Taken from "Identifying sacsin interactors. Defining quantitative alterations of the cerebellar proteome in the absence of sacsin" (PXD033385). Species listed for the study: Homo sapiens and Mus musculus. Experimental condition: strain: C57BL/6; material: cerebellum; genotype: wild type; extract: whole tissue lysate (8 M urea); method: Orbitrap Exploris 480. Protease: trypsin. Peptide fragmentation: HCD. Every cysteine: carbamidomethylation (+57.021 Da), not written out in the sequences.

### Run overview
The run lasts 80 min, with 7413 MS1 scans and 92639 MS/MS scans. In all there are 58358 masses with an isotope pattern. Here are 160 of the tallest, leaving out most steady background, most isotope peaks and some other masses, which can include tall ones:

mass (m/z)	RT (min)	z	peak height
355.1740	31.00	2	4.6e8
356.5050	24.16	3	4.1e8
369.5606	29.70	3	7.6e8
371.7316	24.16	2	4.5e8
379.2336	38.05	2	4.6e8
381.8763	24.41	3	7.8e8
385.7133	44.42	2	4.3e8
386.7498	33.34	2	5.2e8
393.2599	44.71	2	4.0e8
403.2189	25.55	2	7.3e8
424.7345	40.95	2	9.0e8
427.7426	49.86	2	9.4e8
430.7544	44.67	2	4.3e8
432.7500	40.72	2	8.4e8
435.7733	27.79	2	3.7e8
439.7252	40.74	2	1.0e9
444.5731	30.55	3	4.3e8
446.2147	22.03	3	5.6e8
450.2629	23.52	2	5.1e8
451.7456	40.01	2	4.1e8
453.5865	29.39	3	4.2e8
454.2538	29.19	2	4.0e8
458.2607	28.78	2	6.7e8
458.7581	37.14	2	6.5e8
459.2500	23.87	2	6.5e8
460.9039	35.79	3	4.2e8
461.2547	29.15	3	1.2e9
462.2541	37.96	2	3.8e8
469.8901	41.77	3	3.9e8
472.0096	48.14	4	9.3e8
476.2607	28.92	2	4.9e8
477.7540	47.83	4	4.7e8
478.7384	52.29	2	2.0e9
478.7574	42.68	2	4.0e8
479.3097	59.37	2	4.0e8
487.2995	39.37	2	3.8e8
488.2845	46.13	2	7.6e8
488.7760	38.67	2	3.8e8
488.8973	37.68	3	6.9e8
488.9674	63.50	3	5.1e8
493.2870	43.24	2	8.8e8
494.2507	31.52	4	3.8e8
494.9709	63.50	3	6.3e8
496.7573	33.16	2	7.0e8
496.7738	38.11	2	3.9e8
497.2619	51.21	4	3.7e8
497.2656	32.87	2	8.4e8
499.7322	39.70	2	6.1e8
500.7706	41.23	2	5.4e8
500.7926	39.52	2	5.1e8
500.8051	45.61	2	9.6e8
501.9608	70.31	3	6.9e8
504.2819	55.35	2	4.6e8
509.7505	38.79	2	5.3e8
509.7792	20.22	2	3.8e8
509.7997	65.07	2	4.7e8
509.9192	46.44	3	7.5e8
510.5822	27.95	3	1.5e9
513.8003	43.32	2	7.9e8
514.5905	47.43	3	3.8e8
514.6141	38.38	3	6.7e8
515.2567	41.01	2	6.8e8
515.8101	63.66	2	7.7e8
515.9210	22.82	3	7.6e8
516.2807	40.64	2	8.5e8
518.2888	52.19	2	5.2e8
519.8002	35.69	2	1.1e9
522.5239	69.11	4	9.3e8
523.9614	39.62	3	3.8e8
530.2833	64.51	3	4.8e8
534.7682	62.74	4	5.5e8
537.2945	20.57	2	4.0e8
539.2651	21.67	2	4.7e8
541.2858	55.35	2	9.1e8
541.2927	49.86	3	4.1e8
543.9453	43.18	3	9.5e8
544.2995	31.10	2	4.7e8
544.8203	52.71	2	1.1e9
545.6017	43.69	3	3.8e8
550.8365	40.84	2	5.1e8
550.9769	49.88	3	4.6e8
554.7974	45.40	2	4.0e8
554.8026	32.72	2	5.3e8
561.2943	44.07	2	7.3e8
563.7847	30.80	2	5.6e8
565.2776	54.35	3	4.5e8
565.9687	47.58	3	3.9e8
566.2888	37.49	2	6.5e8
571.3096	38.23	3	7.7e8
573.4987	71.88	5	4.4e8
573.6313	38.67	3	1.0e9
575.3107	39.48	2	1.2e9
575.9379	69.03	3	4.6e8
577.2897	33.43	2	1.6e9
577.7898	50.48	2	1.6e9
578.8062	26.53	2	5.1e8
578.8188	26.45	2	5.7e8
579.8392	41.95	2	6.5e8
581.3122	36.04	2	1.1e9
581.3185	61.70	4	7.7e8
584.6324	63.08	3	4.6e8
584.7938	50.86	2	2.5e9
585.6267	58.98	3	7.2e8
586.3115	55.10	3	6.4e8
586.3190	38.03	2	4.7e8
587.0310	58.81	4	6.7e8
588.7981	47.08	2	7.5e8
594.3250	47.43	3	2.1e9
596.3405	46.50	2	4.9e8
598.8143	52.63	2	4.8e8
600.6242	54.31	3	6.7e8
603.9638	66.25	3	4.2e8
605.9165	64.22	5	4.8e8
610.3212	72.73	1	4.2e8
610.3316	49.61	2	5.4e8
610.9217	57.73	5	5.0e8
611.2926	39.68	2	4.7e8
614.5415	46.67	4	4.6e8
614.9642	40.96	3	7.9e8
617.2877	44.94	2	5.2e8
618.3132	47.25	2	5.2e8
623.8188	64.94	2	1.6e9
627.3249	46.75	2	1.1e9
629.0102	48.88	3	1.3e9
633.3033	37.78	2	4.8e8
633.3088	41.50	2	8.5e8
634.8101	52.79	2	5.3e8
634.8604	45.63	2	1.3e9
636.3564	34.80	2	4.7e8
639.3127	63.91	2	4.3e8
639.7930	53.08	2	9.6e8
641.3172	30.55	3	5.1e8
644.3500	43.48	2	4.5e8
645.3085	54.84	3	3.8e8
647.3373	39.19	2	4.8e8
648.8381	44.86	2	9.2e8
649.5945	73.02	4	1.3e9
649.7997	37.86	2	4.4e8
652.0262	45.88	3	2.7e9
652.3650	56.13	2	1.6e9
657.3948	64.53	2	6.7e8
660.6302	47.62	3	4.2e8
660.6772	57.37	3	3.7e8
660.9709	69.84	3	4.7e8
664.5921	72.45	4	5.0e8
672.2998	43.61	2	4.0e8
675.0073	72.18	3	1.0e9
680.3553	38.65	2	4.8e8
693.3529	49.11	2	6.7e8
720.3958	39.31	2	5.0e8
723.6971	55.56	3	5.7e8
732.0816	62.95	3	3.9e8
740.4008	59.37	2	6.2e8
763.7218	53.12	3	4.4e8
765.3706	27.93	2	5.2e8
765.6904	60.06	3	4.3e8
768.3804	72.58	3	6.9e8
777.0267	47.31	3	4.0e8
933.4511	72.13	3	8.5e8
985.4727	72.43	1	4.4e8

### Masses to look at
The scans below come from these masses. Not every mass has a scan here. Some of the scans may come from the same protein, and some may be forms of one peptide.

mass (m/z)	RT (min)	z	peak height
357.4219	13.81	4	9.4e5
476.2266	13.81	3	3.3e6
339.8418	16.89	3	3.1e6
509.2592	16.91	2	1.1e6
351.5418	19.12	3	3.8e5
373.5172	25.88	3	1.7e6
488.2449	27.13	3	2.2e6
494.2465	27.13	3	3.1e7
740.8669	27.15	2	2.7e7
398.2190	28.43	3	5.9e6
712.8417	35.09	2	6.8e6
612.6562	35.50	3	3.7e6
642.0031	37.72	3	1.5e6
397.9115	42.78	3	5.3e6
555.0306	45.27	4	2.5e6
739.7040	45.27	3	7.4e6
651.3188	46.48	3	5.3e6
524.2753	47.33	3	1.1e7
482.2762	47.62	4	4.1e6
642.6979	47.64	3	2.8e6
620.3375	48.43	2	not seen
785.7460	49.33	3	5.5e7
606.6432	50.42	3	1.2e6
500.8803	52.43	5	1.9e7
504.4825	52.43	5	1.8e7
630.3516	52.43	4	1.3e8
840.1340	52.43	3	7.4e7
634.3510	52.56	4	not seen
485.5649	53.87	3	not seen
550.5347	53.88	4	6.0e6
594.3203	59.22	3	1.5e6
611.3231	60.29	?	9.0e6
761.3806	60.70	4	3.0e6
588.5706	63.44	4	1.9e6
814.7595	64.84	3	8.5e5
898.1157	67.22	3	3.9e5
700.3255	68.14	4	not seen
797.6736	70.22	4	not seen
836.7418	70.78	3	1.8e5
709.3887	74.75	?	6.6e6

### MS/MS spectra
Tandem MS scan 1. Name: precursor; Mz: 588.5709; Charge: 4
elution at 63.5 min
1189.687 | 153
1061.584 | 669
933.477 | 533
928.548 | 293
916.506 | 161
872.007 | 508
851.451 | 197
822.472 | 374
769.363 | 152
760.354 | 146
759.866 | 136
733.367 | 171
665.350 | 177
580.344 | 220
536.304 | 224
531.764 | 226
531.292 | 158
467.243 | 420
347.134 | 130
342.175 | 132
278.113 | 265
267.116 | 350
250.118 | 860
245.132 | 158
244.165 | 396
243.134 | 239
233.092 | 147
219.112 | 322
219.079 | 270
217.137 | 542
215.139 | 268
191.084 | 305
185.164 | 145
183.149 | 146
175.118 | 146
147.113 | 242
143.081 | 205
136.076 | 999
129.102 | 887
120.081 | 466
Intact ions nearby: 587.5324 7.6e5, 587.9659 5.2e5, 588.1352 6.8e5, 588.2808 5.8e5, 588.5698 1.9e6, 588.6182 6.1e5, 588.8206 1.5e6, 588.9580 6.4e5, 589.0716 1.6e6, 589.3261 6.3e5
Rank 1: NYSMIVNNLLKPISVESSSKK, probability 0.99
Peak annotations: y1-18 = 129.10, immonium Y = 136.08, y1 = 147.11, int(SM-28) = 191.08, int(MI-28) = 217.14, int(SM) = 219.08, int(MI) = 245.13, a2 = 250.12, b2 = 278.11, int(NNL) = 342.18, b3-18 = 347.13, y10^2 = 531.29, y5 = 536.30, y6 = 665.35, y15^2 = 822.47, y8 = 851.45, y16^2 = 872.01, y17^2 = 928.55, y10 = 1061.58, y11 = 1189.69

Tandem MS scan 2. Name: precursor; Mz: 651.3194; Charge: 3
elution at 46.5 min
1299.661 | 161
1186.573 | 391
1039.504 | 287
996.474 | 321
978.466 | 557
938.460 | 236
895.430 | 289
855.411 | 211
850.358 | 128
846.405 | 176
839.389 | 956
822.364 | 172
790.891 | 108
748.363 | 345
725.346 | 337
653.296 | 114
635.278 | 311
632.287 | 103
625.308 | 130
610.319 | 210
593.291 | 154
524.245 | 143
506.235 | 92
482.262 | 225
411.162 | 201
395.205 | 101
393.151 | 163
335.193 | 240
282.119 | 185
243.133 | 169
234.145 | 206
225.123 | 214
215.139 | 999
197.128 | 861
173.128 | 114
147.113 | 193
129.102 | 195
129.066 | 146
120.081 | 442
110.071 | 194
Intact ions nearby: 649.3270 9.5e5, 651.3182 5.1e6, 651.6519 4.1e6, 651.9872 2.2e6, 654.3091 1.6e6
Rank 1: EIESGHIFTVNDQFTSK, probability 0.99
Peak annotations: immonium H = 110.07, immonium F = 120.08, y1-18 = 129.10, y1 = 147.11, a2 = 215.14, b2-18 = 225.12, y2 = 234.15, b2 = 243.13, int(SGH) = 282.12, y3 = 335.19, int(SGHI) = 395.21, int(ESGH) = 411.16, y4 = 482.26, y5-17 = 593.29, y5 = 610.32, b6-18 = 635.28, y6 = 725.35, b7-18 = 748.36, y14^2 = 790.89, y7-17 = 822.36, y7 = 839.39, y15-18^2 = 846.41, y15^2 = 855.41, b8-18 = 895.43, y8 = 938.46, b9-18 = 996.47, y9 = 1039.50, y10 = 1186.57, y11 = 1299.66

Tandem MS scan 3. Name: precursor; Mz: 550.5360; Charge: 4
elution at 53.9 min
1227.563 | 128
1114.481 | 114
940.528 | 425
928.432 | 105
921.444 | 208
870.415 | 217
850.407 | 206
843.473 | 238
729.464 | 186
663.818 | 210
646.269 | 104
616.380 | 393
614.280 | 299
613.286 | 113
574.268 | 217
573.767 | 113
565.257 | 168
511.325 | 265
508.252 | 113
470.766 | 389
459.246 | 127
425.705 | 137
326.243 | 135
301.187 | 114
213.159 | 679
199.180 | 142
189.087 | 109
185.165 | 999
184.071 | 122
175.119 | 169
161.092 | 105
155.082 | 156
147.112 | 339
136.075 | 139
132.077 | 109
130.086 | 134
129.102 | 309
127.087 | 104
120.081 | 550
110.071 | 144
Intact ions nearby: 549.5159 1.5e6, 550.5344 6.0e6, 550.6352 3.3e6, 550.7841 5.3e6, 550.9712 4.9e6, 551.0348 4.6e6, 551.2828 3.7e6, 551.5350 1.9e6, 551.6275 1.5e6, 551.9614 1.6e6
Rank 1: MDDQRVTVNSLPGFQPIGPK, probability 0.90
Peak annotations: immonium F = 120.08, y1-18 = 129.10, y1-17 = 130.09, y1 = 147.11, y3 = 301.19, y9^2 = 470.77, y5 = 511.33, b10-17^2 = 565.26, b10^2 = 573.77, b5 = 646.27, y8 = 843.47, b8-17 = 928.43, y9 = 940.53

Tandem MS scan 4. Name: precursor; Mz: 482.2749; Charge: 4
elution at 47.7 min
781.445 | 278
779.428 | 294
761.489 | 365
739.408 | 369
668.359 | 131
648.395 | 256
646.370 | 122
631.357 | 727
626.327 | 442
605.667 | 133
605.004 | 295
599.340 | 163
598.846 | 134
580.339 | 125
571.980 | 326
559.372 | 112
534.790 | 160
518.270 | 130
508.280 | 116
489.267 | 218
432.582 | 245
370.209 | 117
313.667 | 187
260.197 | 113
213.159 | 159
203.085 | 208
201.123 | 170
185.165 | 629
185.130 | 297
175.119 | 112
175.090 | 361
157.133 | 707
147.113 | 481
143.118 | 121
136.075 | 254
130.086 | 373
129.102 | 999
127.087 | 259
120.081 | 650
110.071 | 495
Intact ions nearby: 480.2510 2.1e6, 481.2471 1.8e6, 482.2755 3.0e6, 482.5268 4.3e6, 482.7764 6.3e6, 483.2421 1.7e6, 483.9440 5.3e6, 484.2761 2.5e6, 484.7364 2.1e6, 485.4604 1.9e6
Rank 1: LVFRDVKDTILHDNLK, probability 0.99
Peak annotations: immonium H = 110.07, immonium F = 120.08, y1-18 = 129.10, y1-17 = 130.09, y1 = 147.11, a2 = 185.17, b2 = 213.16, y2 = 260.20, y5^2 = 313.67, y6^2 = 370.21, y11^3 = 432.58, y4 = 489.27, int(VFRD) = 518.27, y9^2 = 534.79, y14^3 = 571.98, y15^3 = 605.00, y5 = 626.33, b5 = 631.36, y6 = 739.41

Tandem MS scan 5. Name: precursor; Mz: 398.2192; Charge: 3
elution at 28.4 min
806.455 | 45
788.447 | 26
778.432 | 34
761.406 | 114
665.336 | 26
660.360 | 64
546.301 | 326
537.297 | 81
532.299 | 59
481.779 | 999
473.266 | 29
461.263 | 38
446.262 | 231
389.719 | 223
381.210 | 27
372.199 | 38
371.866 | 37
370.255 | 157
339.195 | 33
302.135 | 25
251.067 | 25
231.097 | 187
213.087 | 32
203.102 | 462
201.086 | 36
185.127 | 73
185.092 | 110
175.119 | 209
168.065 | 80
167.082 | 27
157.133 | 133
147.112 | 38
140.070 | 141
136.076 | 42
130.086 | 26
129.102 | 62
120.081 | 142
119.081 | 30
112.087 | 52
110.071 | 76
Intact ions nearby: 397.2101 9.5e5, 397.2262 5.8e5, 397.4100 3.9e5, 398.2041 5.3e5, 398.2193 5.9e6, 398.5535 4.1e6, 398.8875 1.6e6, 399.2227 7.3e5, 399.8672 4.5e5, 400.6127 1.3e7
Rank 1: TEALTQAFRR, probability 0.99
Peak annotations: immonium R-17 = 112.09, immonium F = 120.08, int(AL-28) = 157.13, y1 = 175.12, int(AL) = 185.13, int(EA) = 201.09, a2 = 203.10, b2-18 = 213.09, b2 = 231.10, b3 = 302.14, y5^2 = 339.20, y6-17^2 = 381.21, y6^2 = 389.72, y7^2 = 446.26, y3-17 = 461.26, y8-17^2 = 473.27, y8^2 = 481.78, y4-17 = 532.30, y9-18^2 = 537.30, y9^2 = 546.30, y5-17 = 660.36, y6-17 = 761.41, y6 = 778.43

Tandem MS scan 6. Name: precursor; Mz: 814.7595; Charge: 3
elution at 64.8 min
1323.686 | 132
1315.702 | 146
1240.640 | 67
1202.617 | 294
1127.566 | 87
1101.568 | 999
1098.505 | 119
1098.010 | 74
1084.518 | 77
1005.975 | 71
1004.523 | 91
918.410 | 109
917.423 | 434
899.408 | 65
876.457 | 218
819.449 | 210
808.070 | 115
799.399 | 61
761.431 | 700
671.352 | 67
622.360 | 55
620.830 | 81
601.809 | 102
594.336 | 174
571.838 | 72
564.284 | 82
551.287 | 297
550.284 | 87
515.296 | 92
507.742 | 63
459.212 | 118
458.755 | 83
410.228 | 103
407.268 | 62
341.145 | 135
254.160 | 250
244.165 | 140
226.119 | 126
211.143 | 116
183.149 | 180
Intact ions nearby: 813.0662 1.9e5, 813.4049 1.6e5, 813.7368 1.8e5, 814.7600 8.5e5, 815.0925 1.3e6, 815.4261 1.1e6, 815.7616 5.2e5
Rank 1: RPGTLS(ph)PQPLLTPQDPAALSFR, probability 0.75; RPGT(ph)LSPQPLLTPQDPAALSFR, probability 0.10
Peak annotations, assuming the first: int(PL-28) = 183.15, int(PL) = 211.14, int(PQ) = 226.12, b2 = 254.16, int(PQD) = 341.15, b8-98^2 = 410.23, b9-98^2 = 458.76, b8^2 = 459.21, b9^2 = 507.74, b10-98^2 = 515.30, y10^2 = 551.29, b10^2 = 564.28, b11-98^2 = 571.84, b6-98 = 594.34, y11^2 = 601.81, b11^2 = 620.83, b12-98^2 = 622.36, b12^2 = 671.35, y7 = 761.43, b8-98 = 819.45, y8 = 876.46, b8-18 = 899.41, b8 = 917.42, y9 = 1004.52, y10 = 1101.57, b10 = 1127.57, y11 = 1202.62, b11 = 1240.64, y12 = 1315.70, b12-18 = 1323.69

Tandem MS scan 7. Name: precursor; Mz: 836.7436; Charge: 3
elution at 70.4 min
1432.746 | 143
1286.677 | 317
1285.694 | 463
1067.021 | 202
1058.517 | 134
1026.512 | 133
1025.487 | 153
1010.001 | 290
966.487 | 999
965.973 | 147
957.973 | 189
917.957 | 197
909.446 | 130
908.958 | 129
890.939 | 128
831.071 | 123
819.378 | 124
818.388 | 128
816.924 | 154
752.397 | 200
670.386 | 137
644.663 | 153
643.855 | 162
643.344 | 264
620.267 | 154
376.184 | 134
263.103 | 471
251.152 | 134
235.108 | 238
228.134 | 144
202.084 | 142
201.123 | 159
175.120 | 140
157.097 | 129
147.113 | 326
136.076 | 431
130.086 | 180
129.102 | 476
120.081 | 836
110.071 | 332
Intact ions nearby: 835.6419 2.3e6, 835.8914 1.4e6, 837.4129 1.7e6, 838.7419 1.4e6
Rank 1: FDLNSPW(ox)EAFPAYRQPPESLK, probability 0.85
Peak annotations: immonium F = 120.08, y1-18 = 129.10, y1-17 = 130.09, immonium Y = 136.08, y1 = 147.11, int(SL) = 201.12, int(NS) = 202.08, int(LN) = 228.13, a2 = 235.11, b2 = 263.10, b3 = 376.18, y11^2 = 643.34, y6 = 670.39, y13^2 = 752.40, y14^2 = 816.92, precursor-17^3 = 831.07, y15-18^2 = 908.96, y15-17^2 = 909.45, y15^2 = 917.96, y16-17^2 = 957.97, y16^2 = 966.49, y17^2 = 1010.00, y18-17^2 = 1058.52, y18^2 = 1067.02, y11 = 1285.69, y12 = 1432.75

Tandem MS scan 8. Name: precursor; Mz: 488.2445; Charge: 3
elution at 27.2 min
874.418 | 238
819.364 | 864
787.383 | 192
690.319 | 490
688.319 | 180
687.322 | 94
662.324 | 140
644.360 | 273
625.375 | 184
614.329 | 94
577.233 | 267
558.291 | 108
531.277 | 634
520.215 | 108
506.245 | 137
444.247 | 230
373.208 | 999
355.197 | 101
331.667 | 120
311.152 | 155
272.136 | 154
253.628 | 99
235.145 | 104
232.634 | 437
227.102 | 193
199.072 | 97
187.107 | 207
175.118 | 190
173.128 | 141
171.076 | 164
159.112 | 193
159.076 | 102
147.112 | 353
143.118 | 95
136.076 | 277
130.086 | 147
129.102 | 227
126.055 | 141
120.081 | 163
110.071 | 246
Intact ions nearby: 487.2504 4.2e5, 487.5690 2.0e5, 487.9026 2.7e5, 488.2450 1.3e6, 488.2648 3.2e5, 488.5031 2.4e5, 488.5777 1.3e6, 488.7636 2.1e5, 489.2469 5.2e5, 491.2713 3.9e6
Rank 1: ESPSHGLE(-h2o)LSAPEK, probability 0.25; ES(-h2o)PSHGLELSAPEK, probability 0.25; ESPS(-h2o)HGLELSAPEK, probability 0.20; E(-h2o)SPSHGLELSAPEK, probability 0.15
Peak annotations, assuming the first: immonium H = 110.07, y1-18 = 129.10, y1-17 = 130.09, y1 = 147.11, int(SA) = 159.08, y3^2 = 187.11, b2-18 = 199.07, int(PE) = 227.10, y3-18 = 355.20, y3 = 373.21, y4 = 444.25, b5-18 = 520.22, y5 = 531.28, b6-18 = 577.23, y6 = 644.36, b7-18 = 690.32, b8 = 819.36

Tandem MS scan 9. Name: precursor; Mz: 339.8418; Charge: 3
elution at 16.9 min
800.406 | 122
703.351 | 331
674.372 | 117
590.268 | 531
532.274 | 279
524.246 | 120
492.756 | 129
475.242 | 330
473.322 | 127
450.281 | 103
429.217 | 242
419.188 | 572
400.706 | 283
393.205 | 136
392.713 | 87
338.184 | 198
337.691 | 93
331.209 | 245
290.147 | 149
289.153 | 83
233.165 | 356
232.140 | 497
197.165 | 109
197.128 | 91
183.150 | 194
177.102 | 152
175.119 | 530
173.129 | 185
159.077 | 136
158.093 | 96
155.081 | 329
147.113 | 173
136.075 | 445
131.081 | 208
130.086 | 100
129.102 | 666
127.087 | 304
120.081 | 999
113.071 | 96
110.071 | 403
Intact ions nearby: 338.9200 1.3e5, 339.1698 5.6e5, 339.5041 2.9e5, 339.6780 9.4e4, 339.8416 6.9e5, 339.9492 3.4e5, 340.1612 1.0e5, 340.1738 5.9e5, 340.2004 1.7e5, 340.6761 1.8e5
Rank 1: SLHGEYVGR, probability 0.99
Peak annotations: immonium H = 110.07, immonium Y = 136.08, y1-17 = 158.09, a2 = 173.13, y1 = 175.12, y2 = 232.14, y3 = 331.21, b3 = 338.18, b5 = 524.25

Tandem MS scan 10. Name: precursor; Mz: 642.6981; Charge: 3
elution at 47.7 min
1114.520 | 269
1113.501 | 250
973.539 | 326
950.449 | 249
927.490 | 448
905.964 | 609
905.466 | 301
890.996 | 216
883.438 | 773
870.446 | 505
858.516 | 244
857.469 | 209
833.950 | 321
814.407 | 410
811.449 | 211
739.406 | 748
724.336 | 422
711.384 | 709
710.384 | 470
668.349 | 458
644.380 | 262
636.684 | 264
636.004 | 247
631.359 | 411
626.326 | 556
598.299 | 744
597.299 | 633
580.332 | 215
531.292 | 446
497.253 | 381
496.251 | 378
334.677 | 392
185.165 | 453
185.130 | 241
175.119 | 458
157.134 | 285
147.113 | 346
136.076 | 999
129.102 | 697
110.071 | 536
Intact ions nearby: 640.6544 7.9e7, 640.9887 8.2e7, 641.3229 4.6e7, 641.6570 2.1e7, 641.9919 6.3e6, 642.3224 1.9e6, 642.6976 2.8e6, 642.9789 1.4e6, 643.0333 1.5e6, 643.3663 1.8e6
Same neutral mass as scan 4, at another charge and at about the same time. Recurring here: scan 4's b5, y1, y5 and y6.
Rank 1: LVFRDVKDTILHDNLK, probability 0.99
Peak annotations: immonium H = 110.07, y1-18 = 129.10, y1 = 147.11, a2 = 185.17, y5 = 626.33, b5 = 631.36, precursor-18^3 = 636.68, y6 = 739.41, b14^2 = 833.95, y14^2 = 857.47, b7 = 858.52, b8 = 973.54

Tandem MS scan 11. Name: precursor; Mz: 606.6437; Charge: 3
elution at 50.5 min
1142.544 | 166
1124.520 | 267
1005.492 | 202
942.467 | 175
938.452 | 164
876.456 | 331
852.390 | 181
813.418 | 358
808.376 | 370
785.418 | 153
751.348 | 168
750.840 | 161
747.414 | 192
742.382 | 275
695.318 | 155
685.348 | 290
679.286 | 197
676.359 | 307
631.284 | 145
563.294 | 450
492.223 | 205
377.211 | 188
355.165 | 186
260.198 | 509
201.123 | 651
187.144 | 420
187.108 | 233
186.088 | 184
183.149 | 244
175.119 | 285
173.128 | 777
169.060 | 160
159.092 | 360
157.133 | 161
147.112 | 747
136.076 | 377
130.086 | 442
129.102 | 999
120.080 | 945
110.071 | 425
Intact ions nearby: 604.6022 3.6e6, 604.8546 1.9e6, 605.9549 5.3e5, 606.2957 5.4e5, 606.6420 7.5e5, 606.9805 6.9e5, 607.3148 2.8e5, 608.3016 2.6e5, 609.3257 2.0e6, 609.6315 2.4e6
Rank 1: ARAASLDGAEEALWTTR, probability 0.99
Peak annotations: immonium W = 159.09, y1 = 175.12, y3 = 377.21, y4 = 563.29, b8 = 742.38, y6 = 747.41, b9 = 813.42, y7 = 876.46, b10 = 942.47, y8 = 1005.49, b12-18 = 1124.52, b12 = 1142.54

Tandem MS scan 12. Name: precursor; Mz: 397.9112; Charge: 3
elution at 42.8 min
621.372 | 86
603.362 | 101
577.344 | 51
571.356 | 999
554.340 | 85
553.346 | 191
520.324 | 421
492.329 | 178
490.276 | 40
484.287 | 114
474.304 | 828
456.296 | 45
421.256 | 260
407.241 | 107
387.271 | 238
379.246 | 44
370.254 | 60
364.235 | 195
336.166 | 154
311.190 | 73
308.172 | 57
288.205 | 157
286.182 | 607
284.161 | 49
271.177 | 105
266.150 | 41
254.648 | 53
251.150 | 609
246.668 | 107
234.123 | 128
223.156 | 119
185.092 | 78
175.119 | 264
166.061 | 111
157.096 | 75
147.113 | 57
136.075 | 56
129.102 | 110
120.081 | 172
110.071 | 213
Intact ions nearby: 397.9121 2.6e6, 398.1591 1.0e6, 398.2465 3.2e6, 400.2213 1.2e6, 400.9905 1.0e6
Rank 1: none found

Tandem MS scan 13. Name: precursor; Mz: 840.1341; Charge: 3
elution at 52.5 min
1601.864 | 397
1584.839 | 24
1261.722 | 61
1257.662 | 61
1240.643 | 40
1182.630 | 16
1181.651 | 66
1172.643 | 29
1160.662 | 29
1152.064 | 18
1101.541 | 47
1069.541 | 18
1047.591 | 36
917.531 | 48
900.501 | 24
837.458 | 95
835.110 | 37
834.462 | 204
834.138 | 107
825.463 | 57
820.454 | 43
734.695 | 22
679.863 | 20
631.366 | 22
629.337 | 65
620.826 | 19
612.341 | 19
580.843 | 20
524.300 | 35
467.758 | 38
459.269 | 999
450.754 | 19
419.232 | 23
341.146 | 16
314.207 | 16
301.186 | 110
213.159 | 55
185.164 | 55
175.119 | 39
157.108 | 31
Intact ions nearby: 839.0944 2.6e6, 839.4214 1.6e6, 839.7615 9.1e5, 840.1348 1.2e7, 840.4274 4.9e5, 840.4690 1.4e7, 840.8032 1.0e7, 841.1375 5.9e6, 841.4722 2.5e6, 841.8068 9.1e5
Rank 1: RPGTLSPQPLLTPQDPAALSFRR, probability 0.90
Peak annotations: y1-18 = 157.11, y1 = 175.12, int(PQD) = 341.15, b8^2 = 419.23, y8-17^2 = 450.75, y8^2 = 459.27, b9^2 = 467.76, b10^2 = 524.30, b11^2 = 580.84, b6 = 612.34, y11-17^2 = 620.83, y11^2 = 629.34, b12^2 = 631.37, y12^2 = 679.86, precursor-18^3 = 834.14, precursor-17^3 = 834.46, b8 = 837.46, y8-17 = 900.50, y8 = 917.53, b10 = 1047.59, b22^2 = 1172.64, y22^2 = 1181.65, y11-17 = 1240.64, y11 = 1257.66, b12 = 1261.72, b15-17 = 1584.84, b15 = 1601.86

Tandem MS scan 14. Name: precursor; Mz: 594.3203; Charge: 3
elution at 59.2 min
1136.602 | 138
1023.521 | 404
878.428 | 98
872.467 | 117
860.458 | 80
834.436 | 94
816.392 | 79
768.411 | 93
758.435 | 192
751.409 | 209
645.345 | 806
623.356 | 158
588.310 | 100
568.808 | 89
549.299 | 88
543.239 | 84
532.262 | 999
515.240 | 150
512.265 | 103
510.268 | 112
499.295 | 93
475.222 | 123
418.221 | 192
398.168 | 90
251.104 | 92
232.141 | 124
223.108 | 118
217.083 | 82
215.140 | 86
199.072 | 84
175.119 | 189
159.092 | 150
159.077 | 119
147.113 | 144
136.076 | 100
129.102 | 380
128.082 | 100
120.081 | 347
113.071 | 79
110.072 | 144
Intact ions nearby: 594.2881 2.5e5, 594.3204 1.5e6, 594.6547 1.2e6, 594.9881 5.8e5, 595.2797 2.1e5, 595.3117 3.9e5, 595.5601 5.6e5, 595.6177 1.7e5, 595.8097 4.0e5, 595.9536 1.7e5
Rank 1: ASTLHLQTGNLLNWGR, probability 0.99
Peak annotations: immonium H = 110.07, b2 = 159.08, immonium W = 159.09, y1 = 175.12, int(TL) = 215.14, y2 = 232.14, y3 = 418.22, b5 = 510.27, b10^2 = 512.27, y4-17 = 515.24, y4 = 532.26, b11^2 = 568.81, precursor-18^3 = 588.31, b6 = 623.36, y5 = 645.35, b7 = 751.41, y6 = 758.44, b8-18 = 834.44, y7 = 872.47, b10 = 1023.52, b11 = 1136.60

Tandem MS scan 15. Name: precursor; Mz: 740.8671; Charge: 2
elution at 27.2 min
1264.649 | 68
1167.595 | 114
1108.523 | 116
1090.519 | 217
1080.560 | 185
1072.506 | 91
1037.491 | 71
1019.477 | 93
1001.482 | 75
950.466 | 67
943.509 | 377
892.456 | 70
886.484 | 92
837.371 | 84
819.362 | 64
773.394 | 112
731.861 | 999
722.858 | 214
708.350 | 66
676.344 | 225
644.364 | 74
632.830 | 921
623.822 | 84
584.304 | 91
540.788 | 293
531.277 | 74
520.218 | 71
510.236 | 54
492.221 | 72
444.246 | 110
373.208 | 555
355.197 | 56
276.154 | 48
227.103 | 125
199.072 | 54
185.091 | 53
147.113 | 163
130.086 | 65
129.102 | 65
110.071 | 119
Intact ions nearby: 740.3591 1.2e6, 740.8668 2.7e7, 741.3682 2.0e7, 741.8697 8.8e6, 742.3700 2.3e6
Rank 1: ESPSHGLELSAPEK, probability 0.99
Peak annotations: immonium H = 110.07, y1-18 = 129.10, y1-17 = 130.09, y1 = 147.11, int(SP) = 185.09, b2-18 = 199.07, int(PE) = 227.10, y2 = 276.15, y3-18 = 355.20, y3 = 373.21, y4 = 444.25, b10-18^2 = 510.24, b5-18 = 520.22, y5 = 531.28, y10^2 = 540.79, y11^2 = 584.30, y12-18^2 = 623.82, y12^2 = 632.83, y6 = 644.36, y13^2 = 676.34, precursor-18^2 = 731.86, y7 = 773.39, b8-18 = 819.36, b8 = 837.37, y8 = 886.48, y9 = 943.51, b9 = 950.47, b10-18 = 1019.48, b10 = 1037.49, y10 = 1080.56, b11-18 = 1090.52, b11 = 1108.52, y11 = 1167.60, y12 = 1264.65

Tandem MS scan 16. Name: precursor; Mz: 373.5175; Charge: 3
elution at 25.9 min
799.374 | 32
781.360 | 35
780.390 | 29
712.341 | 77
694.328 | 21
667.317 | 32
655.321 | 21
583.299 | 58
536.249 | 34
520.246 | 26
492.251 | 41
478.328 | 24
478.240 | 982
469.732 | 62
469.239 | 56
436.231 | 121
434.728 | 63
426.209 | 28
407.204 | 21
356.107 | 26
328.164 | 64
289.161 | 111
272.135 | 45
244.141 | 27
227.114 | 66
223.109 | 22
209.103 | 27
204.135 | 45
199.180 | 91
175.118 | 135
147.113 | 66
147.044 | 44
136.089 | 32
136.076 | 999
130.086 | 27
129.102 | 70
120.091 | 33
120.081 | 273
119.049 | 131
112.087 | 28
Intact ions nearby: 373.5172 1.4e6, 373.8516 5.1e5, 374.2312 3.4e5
Rank 1: YSREFFNR, probability 0.99
Peak annotations: immonium R-17 = 112.09, immonium F = 120.08, immonium Y = 136.08, y1 = 175.12, a2 = 223.11, int(SR) = 244.14, y2-17 = 272.14, y2 = 289.16, b3 = 407.20, y6-17^2 = 426.21, y6^2 = 434.73, y3 = 436.23, y7-18^2 = 469.24, y7-17^2 = 469.73, y7^2 = 478.24, b4 = 536.25, y4 = 583.30, y5-18 = 694.33, y5 = 712.34

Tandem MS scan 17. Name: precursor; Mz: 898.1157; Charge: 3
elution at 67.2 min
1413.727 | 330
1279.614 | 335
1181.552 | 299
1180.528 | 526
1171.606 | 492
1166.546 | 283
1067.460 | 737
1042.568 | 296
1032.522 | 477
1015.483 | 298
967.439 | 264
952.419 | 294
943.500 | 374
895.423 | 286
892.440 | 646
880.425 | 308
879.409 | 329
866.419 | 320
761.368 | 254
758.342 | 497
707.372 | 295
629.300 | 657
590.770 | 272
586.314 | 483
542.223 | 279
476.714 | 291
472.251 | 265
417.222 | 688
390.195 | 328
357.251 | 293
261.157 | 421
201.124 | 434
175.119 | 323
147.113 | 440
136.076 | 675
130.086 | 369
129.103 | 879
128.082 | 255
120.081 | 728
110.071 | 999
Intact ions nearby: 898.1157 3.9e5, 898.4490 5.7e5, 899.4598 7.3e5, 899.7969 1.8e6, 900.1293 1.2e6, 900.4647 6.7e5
Rank 1: RDVQTPFVVELEVLDGHEPDGGQR, probability 0.90
Peak annotations: immonium H = 110.07, immonium F = 120.08, y1 = 175.12, y4 = 417.22, b8^2 = 472.25, y9^2 = 476.71, b10^2 = 586.31, y11^2 = 590.77, y6 = 629.30, b12^2 = 707.37, y7 = 758.34, y14^2 = 761.37, y16-18^2 = 866.42, precursor-17^3 = 892.44, b8 = 943.50, y9 = 952.42, b18^2 = 1032.52, b9 = 1042.57, y10 = 1067.46, b10 = 1171.61, y11 = 1180.53, y12 = 1279.61, b12 = 1413.73

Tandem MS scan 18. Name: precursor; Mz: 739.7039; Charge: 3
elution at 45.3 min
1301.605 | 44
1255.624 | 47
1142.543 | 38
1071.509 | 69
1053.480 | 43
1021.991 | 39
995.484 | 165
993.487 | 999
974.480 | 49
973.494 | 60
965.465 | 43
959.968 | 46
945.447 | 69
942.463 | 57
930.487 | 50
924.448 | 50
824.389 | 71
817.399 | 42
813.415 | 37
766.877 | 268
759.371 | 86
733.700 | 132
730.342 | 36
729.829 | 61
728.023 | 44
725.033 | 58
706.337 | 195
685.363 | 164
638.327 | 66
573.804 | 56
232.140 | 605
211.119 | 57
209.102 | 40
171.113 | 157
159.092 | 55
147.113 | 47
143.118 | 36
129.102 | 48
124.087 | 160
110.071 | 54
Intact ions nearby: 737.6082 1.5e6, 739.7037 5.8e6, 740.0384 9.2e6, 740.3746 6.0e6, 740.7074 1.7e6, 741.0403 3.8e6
Relative to scan 11, the neutral mass is about 399.18 Da heavier. The peaks in common include scan 11's b9, b10 and b12.
Rank 1: ARAASLDGAEEALWTTRADGR, probability 0.99
Peak annotations: immonium W = 159.09, b2-17 = 211.12, y2 = 232.14, y10^2 = 573.80, y11^2 = 638.33, b7 = 685.36, precursor-18^3 = 733.70, y7-17 = 759.37, y14^2 = 766.88, b9 = 813.42, y15^2 = 824.39, y17^2 = 924.45, b10 = 942.46, y8-17 = 945.45, y18^2 = 959.97, b19^2 = 993.49, y19^2 = 995.48, b20^2 = 1021.99, b11 = 1071.51, b12 = 1142.54, b13 = 1255.62

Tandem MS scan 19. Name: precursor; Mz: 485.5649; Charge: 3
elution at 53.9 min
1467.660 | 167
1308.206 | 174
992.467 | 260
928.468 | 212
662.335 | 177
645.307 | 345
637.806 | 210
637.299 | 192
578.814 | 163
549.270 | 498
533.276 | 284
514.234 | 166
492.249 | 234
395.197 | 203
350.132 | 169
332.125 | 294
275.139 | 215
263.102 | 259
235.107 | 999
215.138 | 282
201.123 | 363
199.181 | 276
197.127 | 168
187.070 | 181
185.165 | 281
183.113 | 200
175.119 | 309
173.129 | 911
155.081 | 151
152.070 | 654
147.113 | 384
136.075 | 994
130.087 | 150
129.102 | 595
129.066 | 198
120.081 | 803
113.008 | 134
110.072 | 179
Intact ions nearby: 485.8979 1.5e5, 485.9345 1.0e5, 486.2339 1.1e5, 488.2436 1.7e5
Rank 1: DFSISGGELGPTM(ox)K, probability 0.99
Peak annotations: immonium F = 120.08, y1-18 = 129.10, y1-17 = 130.09, y1 = 147.11, a2 = 235.11, b2 = 263.10, y5^2 = 275.14, b3-18 = 332.13, b3 = 350.13, y3 = 395.20, y4 = 492.25, y5 = 549.27, y10-64 = 928.47, y10 = 992.47

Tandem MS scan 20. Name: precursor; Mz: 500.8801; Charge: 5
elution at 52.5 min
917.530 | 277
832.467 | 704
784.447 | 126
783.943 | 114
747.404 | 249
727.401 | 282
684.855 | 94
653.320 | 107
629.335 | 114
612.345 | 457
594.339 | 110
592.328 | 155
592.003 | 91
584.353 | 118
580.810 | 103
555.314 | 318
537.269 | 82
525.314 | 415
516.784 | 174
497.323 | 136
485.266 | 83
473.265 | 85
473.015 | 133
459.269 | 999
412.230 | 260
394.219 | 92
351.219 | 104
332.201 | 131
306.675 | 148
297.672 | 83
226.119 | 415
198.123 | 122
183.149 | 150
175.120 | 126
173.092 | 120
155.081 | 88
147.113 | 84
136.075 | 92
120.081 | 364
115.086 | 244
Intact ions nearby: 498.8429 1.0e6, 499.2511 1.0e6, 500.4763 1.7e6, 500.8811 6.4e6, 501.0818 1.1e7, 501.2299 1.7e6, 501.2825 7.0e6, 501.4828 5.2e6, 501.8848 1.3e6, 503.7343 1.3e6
Against scan 13, this peptide measures about 18.02 Da lighter. Shared peaks include scan 13's b6, y1, y8, y8^2 and y11^2.
Rank 1: RPGTLSPQPLLT(-h2o)PQDPAALSFRR, probability 0.85
Peak annotations: immonium F = 120.08, int(PG) = 155.08, y1 = 175.12, int(PQ-28) = 198.12, int(PQ) = 226.12, b6-18^2 = 297.67, b6^2 = 306.68, b4-18 = 394.22, b4 = 412.23, y8^2 = 459.27, y13^3 = 485.27, a5 = 497.32, y9^2 = 516.78, b5 = 525.31, y15^3 = 555.31, y10^2 = 580.81, a6 = 584.35, b6-18 = 594.34, b6 = 612.35, y11^2 = 629.34, y13^2 = 727.40, y14^2 = 783.94, y14^2+i = 784.45, y15^2 = 832.47, y8 = 917.53

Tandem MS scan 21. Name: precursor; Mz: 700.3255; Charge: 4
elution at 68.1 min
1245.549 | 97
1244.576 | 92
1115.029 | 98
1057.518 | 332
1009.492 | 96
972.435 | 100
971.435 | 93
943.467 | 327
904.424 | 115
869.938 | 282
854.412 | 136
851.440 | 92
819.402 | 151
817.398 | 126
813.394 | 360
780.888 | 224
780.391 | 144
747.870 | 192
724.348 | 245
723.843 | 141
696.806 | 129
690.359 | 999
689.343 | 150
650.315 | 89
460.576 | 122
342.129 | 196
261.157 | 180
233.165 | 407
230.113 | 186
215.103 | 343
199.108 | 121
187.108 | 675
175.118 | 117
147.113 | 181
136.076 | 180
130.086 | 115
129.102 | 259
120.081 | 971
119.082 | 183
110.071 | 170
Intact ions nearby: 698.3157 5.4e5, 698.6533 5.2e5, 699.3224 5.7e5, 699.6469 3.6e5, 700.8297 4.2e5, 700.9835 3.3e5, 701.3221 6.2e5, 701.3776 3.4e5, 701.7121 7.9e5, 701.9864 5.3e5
Rank 1: DVEPEDPMFLMDPFAIHRQHMSR, probability 0.90
Peak annotations: immonium H = 110.07, immonium F = 120.08, y1 = 175.12, a2 = 187.11, b2 = 215.10, int(FL-28) = 233.17, int(FL) = 261.16, int(PED) = 342.13, y11^3 = 460.58, y11^2 = 690.36, y12^2 = 747.87, y13^2 = 813.39, y14^2 = 869.94, y15^2 = 943.47, y17^2 = 1057.52, y18^2 = 1115.03

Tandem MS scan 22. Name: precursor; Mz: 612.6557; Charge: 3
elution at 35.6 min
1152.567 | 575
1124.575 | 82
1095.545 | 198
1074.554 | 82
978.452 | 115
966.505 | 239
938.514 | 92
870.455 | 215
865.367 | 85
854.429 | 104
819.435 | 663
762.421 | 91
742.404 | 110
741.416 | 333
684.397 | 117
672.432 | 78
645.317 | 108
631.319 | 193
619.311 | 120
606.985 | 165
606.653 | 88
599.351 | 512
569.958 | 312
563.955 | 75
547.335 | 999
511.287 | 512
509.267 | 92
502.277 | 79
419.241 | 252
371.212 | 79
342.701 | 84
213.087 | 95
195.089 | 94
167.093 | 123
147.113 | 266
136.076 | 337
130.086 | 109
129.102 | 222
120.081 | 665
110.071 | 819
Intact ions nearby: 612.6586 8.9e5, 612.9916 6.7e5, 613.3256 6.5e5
Rank 1: RILTDYGFEGHPFRK, probability 0.99
Peak annotations: immonium H = 110.07, immonium F = 120.08, y1-18 = 129.10, y1-17 = 130.09, immonium Y = 136.08, y1 = 147.11, int(GH-28) = 167.09, int(GH) = 195.09, y5^2 = 342.70, y6^2 = 371.21, y8^2 = 509.27, y4 = 547.34, b5 = 599.35, precursor-18^3 = 606.65, precursor-17^3 = 606.99, y10^2 = 619.31, b11^2 = 645.32, y5 = 684.40, y6 = 741.42, b6 = 762.42, b7 = 819.44, y7 = 870.46, a8 = 938.51, b8 = 966.51, y9 = 1074.55, b9 = 1095.55, a10 = 1124.58, b10 = 1152.57

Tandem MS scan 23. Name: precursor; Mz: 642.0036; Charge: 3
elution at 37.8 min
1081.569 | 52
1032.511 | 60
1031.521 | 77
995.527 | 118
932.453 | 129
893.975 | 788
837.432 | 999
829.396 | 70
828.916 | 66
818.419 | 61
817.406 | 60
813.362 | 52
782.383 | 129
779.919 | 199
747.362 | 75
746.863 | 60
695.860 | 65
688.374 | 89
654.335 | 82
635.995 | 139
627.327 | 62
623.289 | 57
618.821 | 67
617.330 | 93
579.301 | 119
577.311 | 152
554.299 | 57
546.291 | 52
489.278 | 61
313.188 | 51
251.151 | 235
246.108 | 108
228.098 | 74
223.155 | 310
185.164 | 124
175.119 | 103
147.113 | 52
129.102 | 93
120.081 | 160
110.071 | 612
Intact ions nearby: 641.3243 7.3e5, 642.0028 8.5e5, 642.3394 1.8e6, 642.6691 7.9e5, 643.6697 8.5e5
Rank 1: HLDTLRATAQEAQSLGGR, probability 0.99
Peak annotations: immonium H = 110.07, y1 = 175.12, a2 = 223.16, b2 = 251.15, y5 = 489.28, b10^2 = 554.30, b11^2 = 618.82, precursor-18^3 = 636.00, b12^2 = 654.34, y7 = 688.37, y15^2 = 779.92, b15^2 = 818.42, y16-17^2 = 828.92, y16^2 = 837.43, y17^2 = 893.98

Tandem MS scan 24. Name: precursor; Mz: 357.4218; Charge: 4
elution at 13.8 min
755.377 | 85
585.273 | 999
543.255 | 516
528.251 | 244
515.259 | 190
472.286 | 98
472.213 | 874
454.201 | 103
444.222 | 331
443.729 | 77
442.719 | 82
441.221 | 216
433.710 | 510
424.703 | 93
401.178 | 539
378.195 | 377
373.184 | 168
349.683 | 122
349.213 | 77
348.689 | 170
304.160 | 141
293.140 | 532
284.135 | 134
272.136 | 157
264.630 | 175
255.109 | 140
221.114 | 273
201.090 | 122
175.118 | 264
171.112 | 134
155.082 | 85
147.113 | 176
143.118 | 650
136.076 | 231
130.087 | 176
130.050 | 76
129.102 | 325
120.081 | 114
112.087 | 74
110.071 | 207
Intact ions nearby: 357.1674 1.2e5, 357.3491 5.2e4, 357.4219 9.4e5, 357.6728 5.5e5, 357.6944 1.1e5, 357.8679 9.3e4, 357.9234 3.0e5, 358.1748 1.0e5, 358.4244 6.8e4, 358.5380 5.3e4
Rank 1: DREAAEGLGSHER, probability 0.99
Peak annotations: immonium H = 110.07, immonium R-17 = 112.09, int(GL-28) = 143.12, int(GL) = 171.11, y1 = 175.12, b3^2 = 201.09, y3^2 = 221.11, b2-17 = 255.11, y4^2 = 264.63, b2 = 272.14, y5-18^2 = 284.14, y5^2 = 293.14, y2 = 304.16, y6^2 = 349.68, a3 = 373.18, y7^2 = 378.20, b3 = 401.18, y8-18^2 = 433.71, y3 = 441.22, y8^2 = 442.72, a4 = 444.22, b4-18 = 454.20, b4 = 472.21, a5 = 515.26, y4 = 528.25, b5 = 543.26, y5 = 585.27, y7 = 755.38

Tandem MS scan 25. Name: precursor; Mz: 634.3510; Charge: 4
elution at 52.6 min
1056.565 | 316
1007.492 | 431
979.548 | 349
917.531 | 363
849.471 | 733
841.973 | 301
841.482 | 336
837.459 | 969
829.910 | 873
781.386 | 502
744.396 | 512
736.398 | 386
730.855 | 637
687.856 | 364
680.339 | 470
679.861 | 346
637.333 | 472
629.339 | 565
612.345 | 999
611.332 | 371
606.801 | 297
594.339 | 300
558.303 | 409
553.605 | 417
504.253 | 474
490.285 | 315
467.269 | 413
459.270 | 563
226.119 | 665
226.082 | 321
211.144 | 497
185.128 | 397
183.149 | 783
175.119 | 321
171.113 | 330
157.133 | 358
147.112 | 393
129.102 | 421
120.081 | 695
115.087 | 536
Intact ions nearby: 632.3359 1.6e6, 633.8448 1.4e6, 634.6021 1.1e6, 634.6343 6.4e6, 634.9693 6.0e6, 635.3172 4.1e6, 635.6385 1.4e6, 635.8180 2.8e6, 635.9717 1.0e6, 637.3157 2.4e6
Rank 1: RPGTLSPQP(ox)LLTPQDPAALSFRR, probability 0.20; RPGTLSPQPLLTP(ox)QDPAALSFRR, probability 0.15
Peak annotations, assuming the first: immonium F = 120.08, y1 = 175.12, y8^2 = 459.27, b6-18 = 594.34, b6 = 612.35, y11^2 = 629.34, y12^2 = 679.86, y13^2 = 736.40, b8 = 837.46, y15^2 = 849.47, y8 = 917.53

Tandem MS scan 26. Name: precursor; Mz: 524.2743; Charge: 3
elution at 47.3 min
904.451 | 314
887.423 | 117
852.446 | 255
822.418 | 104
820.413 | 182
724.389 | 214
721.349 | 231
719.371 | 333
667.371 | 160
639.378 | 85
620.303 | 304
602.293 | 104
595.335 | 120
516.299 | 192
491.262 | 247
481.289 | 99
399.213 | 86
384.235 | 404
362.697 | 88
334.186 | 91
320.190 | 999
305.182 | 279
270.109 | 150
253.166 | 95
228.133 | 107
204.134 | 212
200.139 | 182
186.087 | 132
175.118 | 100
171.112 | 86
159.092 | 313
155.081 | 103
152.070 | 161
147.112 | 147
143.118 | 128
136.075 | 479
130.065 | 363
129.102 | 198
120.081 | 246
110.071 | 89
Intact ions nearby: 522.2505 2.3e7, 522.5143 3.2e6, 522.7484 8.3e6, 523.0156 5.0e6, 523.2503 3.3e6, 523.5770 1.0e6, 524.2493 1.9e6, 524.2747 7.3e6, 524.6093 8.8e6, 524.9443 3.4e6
Rank 1: IRNPWGQVEWTGK, probability 0.99
Peak annotations: y1-18 = 129.10, y1 = 147.11, immonium W = 159.09, int(GQ) = 186.09, int(QV-28) = 200.14, y2 = 204.13, int(QV) = 228.13, b2-17 = 253.17, y3 = 305.18, b5^2 = 334.19, b6^2 = 362.70, b3 = 384.24, b4 = 481.29, y4 = 491.26, y5-18 = 602.29, y5 = 620.30, b5 = 667.37, y6 = 719.37, b6 = 724.39, b7 = 852.45, y8-17 = 887.42, y8 = 904.45

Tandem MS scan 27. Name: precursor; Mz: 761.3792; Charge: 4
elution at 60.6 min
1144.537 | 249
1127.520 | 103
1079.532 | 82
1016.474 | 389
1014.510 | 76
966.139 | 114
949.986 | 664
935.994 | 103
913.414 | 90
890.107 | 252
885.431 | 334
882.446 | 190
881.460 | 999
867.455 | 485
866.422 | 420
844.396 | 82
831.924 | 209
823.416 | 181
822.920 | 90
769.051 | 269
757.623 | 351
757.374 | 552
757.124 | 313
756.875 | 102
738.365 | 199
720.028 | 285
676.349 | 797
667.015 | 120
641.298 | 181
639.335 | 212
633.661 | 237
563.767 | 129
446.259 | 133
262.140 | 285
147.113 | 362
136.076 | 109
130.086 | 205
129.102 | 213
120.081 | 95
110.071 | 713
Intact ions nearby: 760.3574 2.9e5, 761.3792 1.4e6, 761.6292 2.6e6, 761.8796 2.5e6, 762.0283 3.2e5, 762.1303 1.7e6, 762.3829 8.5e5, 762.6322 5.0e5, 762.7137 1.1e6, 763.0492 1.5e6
Rank 1: LRLEPFCTQRPYTVHQMFYEALDK, probability 0.99
Peak annotations: immonium H = 110.07, immonium F = 120.08, y1-18 = 129.10, y1-17 = 130.09, immonium Y = 136.08, y1 = 147.11, y2 = 262.14, y4 = 446.26, y9-18^2 = 563.77, b15^3 = 633.66, y10^2 = 641.30, b16^3 = 676.35, b17^3 = 720.03, y6 = 738.37, precursor-18^4 = 756.88, precursor-17^4 = 757.12, precursor-17^4+i = 757.37, precursor-17^4+2i = 757.62, b18^3 = 769.05, b13-18^2 = 822.92, b19^3 = 823.42, b13^2 = 831.92, y20^3 = 844.40, b20^3 = 866.42, b14^2 = 881.46, y7 = 885.43, b21^3 = 890.11, b15^2 = 949.99, b23^3 = 966.14, y8 = 1016.47, b17^2 = 1079.53, y9-17 = 1127.52, y9 = 1144.54

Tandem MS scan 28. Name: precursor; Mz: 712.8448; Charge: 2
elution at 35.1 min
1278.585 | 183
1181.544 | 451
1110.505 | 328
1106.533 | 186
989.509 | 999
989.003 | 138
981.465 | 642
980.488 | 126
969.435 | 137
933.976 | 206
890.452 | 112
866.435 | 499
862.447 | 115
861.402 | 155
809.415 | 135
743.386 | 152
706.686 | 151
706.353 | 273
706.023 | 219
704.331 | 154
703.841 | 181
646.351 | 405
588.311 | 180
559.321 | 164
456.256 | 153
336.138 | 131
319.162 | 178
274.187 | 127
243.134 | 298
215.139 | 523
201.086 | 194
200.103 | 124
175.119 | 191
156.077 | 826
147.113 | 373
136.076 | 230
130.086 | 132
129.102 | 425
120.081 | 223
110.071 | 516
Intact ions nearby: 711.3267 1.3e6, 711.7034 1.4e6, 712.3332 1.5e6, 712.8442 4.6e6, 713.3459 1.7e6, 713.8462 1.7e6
Rank 1: RAIDGVMFSEGDK, probability 0.90
Peak annotations: immonium F = 120.08, y1-18 = 129.10, y1-17 = 130.09, y1 = 147.11, y3 = 319.16, b4 = 456.26, precursor-18^2 = 703.84, precursor-17^2 = 704.33, b7 = 743.39, b8 = 890.45, y9 = 969.44, b10 = 1106.53, b12 = 1278.59
Likely also present: ELAEDGYSGVEVR, 2+, precursor 712.34. Ions: y1 = 175.12, b2 = 243.13, y2 = 274.19, y5 = 559.32, y6 = 646.35, y7 = 809.42, y8 = 866.44, y9 = 981.47, y10 = 1110.51, y11 = 1181.54

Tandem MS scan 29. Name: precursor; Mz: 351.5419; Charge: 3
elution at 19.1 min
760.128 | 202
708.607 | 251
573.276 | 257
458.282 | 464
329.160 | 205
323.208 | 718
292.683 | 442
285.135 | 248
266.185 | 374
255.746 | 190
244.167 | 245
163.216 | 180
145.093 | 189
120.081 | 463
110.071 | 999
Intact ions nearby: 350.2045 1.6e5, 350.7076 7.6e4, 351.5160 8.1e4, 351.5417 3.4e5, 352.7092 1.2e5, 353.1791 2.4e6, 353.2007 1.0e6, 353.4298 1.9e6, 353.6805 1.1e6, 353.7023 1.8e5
Rank 1: HFLAPGVRR, probability 0.90
Peak annotations: immonium H = 110.07, immonium F = 120.08, b2 = 285.14, y5^2 = 292.68, y8^2 = 458.28

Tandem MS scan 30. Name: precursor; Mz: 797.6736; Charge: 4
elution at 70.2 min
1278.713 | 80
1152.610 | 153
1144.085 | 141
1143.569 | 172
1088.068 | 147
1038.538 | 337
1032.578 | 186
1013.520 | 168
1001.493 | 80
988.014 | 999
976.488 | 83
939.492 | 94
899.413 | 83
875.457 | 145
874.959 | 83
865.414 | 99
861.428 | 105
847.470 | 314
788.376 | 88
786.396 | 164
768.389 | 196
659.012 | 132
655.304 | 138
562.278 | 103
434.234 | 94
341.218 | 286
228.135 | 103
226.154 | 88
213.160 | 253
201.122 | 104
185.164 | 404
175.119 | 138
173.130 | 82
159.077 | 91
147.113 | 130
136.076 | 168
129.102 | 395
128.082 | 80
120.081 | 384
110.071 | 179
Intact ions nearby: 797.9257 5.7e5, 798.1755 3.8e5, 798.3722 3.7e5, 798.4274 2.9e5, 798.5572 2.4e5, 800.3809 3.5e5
Rank 1: IVSGEAQTVQVTPENLQDFVGKPVFTVER, probability 0.90
Peak annotations: immonium F = 120.08, int(TV-28) = 173.13, y1 = 175.12, a2 = 185.16, int(TV) = 201.12, b2 = 213.16, int(KP) = 226.15, int(VQ) = 228.14, y17^3 = 659.01, b8-18 = 768.39, b8 = 786.40, y7 = 847.47, y15^2 = 874.96, y15^2+i = 875.46, y16^2 = 939.49, y17^2 = 988.01, b10 = 1013.52, y9 = 1032.58, y18^2 = 1038.54, y19^2 = 1088.07, y11 = 1278.71

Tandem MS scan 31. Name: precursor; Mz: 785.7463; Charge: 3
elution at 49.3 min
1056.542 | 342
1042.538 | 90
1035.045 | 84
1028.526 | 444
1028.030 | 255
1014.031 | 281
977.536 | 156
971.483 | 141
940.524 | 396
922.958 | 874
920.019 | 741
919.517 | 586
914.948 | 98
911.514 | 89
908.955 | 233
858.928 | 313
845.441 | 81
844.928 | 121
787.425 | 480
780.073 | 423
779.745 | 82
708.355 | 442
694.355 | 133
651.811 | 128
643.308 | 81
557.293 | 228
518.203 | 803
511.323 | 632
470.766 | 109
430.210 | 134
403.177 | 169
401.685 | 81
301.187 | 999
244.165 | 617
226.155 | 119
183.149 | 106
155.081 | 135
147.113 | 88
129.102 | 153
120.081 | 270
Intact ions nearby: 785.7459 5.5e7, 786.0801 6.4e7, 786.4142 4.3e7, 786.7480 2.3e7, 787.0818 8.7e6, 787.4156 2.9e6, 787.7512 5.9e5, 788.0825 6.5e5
Against scan 3, the neutral mass is about 156.10 Da heavier. Shared peaks include that scan's y1, y3, y5, y9 and y9^2. Moved by the same mass, divided by the ion's charge: that scan's b10^2 to 651.81 (b11^2 here).
Rank 1: RMDDQRVTVNSLPGFQPIGPK, probability 0.99
Peak annotations: immonium F = 120.08, y1-18 = 129.10, y1 = 147.11, int(PG) = 155.08, y2-18 = 226.16, y2 = 244.17, y3 = 301.19, b6^2 = 401.69, b3 = 403.18, int(PGFQ) = 430.21, y9^2 = 470.77, y5 = 511.32, b4 = 518.20, b11^2 = 651.81, b12^2 = 708.36, precursor-18^3 = 779.75, precursor-17^3 = 780.07, b15^2 = 858.93, y17^2 = 919.52, y17^2+i = 920.02, b16^2 = 922.96, y9 = 940.52, b17^2 = 971.48, b18^2 = 1028.03, b18^2+i = 1028.53, b19^2 = 1056.54

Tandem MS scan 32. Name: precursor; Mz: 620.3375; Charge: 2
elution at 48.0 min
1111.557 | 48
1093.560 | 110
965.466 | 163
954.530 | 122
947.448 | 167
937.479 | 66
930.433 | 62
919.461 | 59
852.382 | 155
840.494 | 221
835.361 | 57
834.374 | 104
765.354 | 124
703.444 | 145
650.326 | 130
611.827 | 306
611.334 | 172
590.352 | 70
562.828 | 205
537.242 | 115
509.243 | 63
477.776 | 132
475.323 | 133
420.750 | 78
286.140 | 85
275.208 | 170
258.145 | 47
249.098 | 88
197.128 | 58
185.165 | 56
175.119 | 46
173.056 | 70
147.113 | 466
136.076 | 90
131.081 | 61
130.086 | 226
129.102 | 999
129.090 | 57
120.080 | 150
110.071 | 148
Rank 1: KEGHPDTLSKK, probability 0.90
Peak annotations: immonium H = 110.07, y1-18 = 129.10, y1-17 = 130.09, y1 = 147.11, b2 = 258.15, y2 = 275.21, y4 = 475.32, precursor-18^2 = 611.33, precursor-17^2 = 611.83, b7 = 765.35, a9 = 937.48, b9-18 = 947.45, b9 = 965.47, b10 = 1093.56

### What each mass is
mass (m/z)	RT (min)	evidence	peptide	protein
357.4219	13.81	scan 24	DREAAEGLGSHER	Capn2
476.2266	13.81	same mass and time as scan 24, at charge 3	DREAAEGLGSHER	Capn2
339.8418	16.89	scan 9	SLHGEYVGR	Slc4a10
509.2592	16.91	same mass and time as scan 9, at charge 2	SLHGEYVGR	Slc4a10
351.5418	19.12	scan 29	HFLAPGVRR	Acot1 (or a close relative)
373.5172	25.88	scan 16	YSREFFNR	Srpk2 (or a close relative)
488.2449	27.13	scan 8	ESPSHGLE(-h2o)LSAPEK (site uncertain)	Acsbg1
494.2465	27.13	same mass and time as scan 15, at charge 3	ESPSHGLELSAPEK	Acsbg1
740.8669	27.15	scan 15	ESPSHGLELSAPEK	Acsbg1
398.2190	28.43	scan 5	TEALTQAFRR	Ruvbl2
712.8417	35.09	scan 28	RAIDGVMFSEGDK	Ncam2
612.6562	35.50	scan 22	RILTDYGFEGHPFRK	Ndufs3
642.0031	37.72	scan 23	HLDTLRATAQEAQSLGGR	Dhrs1
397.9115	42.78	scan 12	not assigned	-
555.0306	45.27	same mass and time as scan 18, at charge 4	ARAASLDGAEEALWTTRADGR	Acsbg1
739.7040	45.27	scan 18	ARAASLDGAEEALWTTRADGR	Acsbg1
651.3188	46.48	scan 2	EIESGHIFTVNDQFTSK	Cul3
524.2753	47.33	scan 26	IRNPWGQVEWTGK	Capn2
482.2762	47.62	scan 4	LVFRDVKDTILHDNLK	Gna13
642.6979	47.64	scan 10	LVFRDVKDTILHDNLK	Gna13
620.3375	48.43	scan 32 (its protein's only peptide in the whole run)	KEGHPDTLSKK	S100a9 (rests on one peptide)
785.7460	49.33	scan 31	RMDDQRVTVNSLPGFQPIGPK	Pcp2
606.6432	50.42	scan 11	ARAASLDGAEEALWTTR	Acsbg1
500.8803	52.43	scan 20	RPGTLSPQPLLT(-h2o)PQDPAALSFRR	Pcp2
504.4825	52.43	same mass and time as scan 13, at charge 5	RPGTLSPQPLLTPQDPAALSFRR	Pcp2
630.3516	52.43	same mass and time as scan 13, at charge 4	RPGTLSPQPLLTPQDPAALSFRR	Pcp2
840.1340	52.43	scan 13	RPGTLSPQPLLTPQDPAALSFRR	Pcp2
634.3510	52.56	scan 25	RPGTLSPQP(ox)LLTPQDPAALSFRR (only a guess)	Pcp2, if the peptide is right
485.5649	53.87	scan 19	DFSISGGELGPTM(ox)K	Acsbg1
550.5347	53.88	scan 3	MDDQRVTVNSLPGFQPIGPK	Pcp2
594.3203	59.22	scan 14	ASTLHLQTGNLLNWGR	Gclm
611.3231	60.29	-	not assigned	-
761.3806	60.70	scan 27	LRLEPFCTQRPYTVHQMFYEALDK	Acsbg1
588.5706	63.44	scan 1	NYSMIVNNLLKPISVESSSKK	Cacybp
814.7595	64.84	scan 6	RPGTLS(ph)PQPLLTPQDPAALSFR (site uncertain)	Pcp2
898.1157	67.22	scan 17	RDVQTPFVVELEVLDGHEPDGGQR	Acot1 (or a close relative)
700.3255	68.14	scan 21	DVEPEDPMFLMDPFAIHRQHMSR	Mlf2
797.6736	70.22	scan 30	IVSGEAQTVQVTPENLQDFVGKPVFTVER	Lonp1
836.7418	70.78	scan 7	FDLNSPW(ox)EAFPAYRQPPESLK	Ndufs3
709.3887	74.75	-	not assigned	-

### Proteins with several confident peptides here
- Scans 3, 6, 13, 20 and 31: 4 peptides of Purkinje cell protein 2 (Pcp2, P12660). These scans cover residues 61-81 and 87-109 of its 120 residues. Scan 25 may belong here too.
- Scans 7 and 22: 2 peptides of NADH dehydrogenase [ubiquinone] iron-sulfur protein 3, mitochondrial (Ndufs3, Q9DCT2). These scans cover residues 185-199 and 232-252 of its 263 residues.
- Scans 8, 11, 15, 18, 19 and 27: 5 peptides of Long-chain-fatty-acid--CoA ligase ACSBG1 (Acsbg1, Q99PU5). These scans cover residues 52-86, 89-112 and 685-698 of its 721 residues.
- Scans 17 and 29: 2 peptides of Acyl-coenzyme A thioesterase 1 (Acot1, O55137). These scans cover residues 96-119 and 128-136 of its 419 residues. Each could also come from a close relative.
- Scans 24 and 26: 2 peptides of Calpain-2 catalytic subunit (Capn2, O08529). These scans cover residues 11-23 and 284-296 of its 700 residues.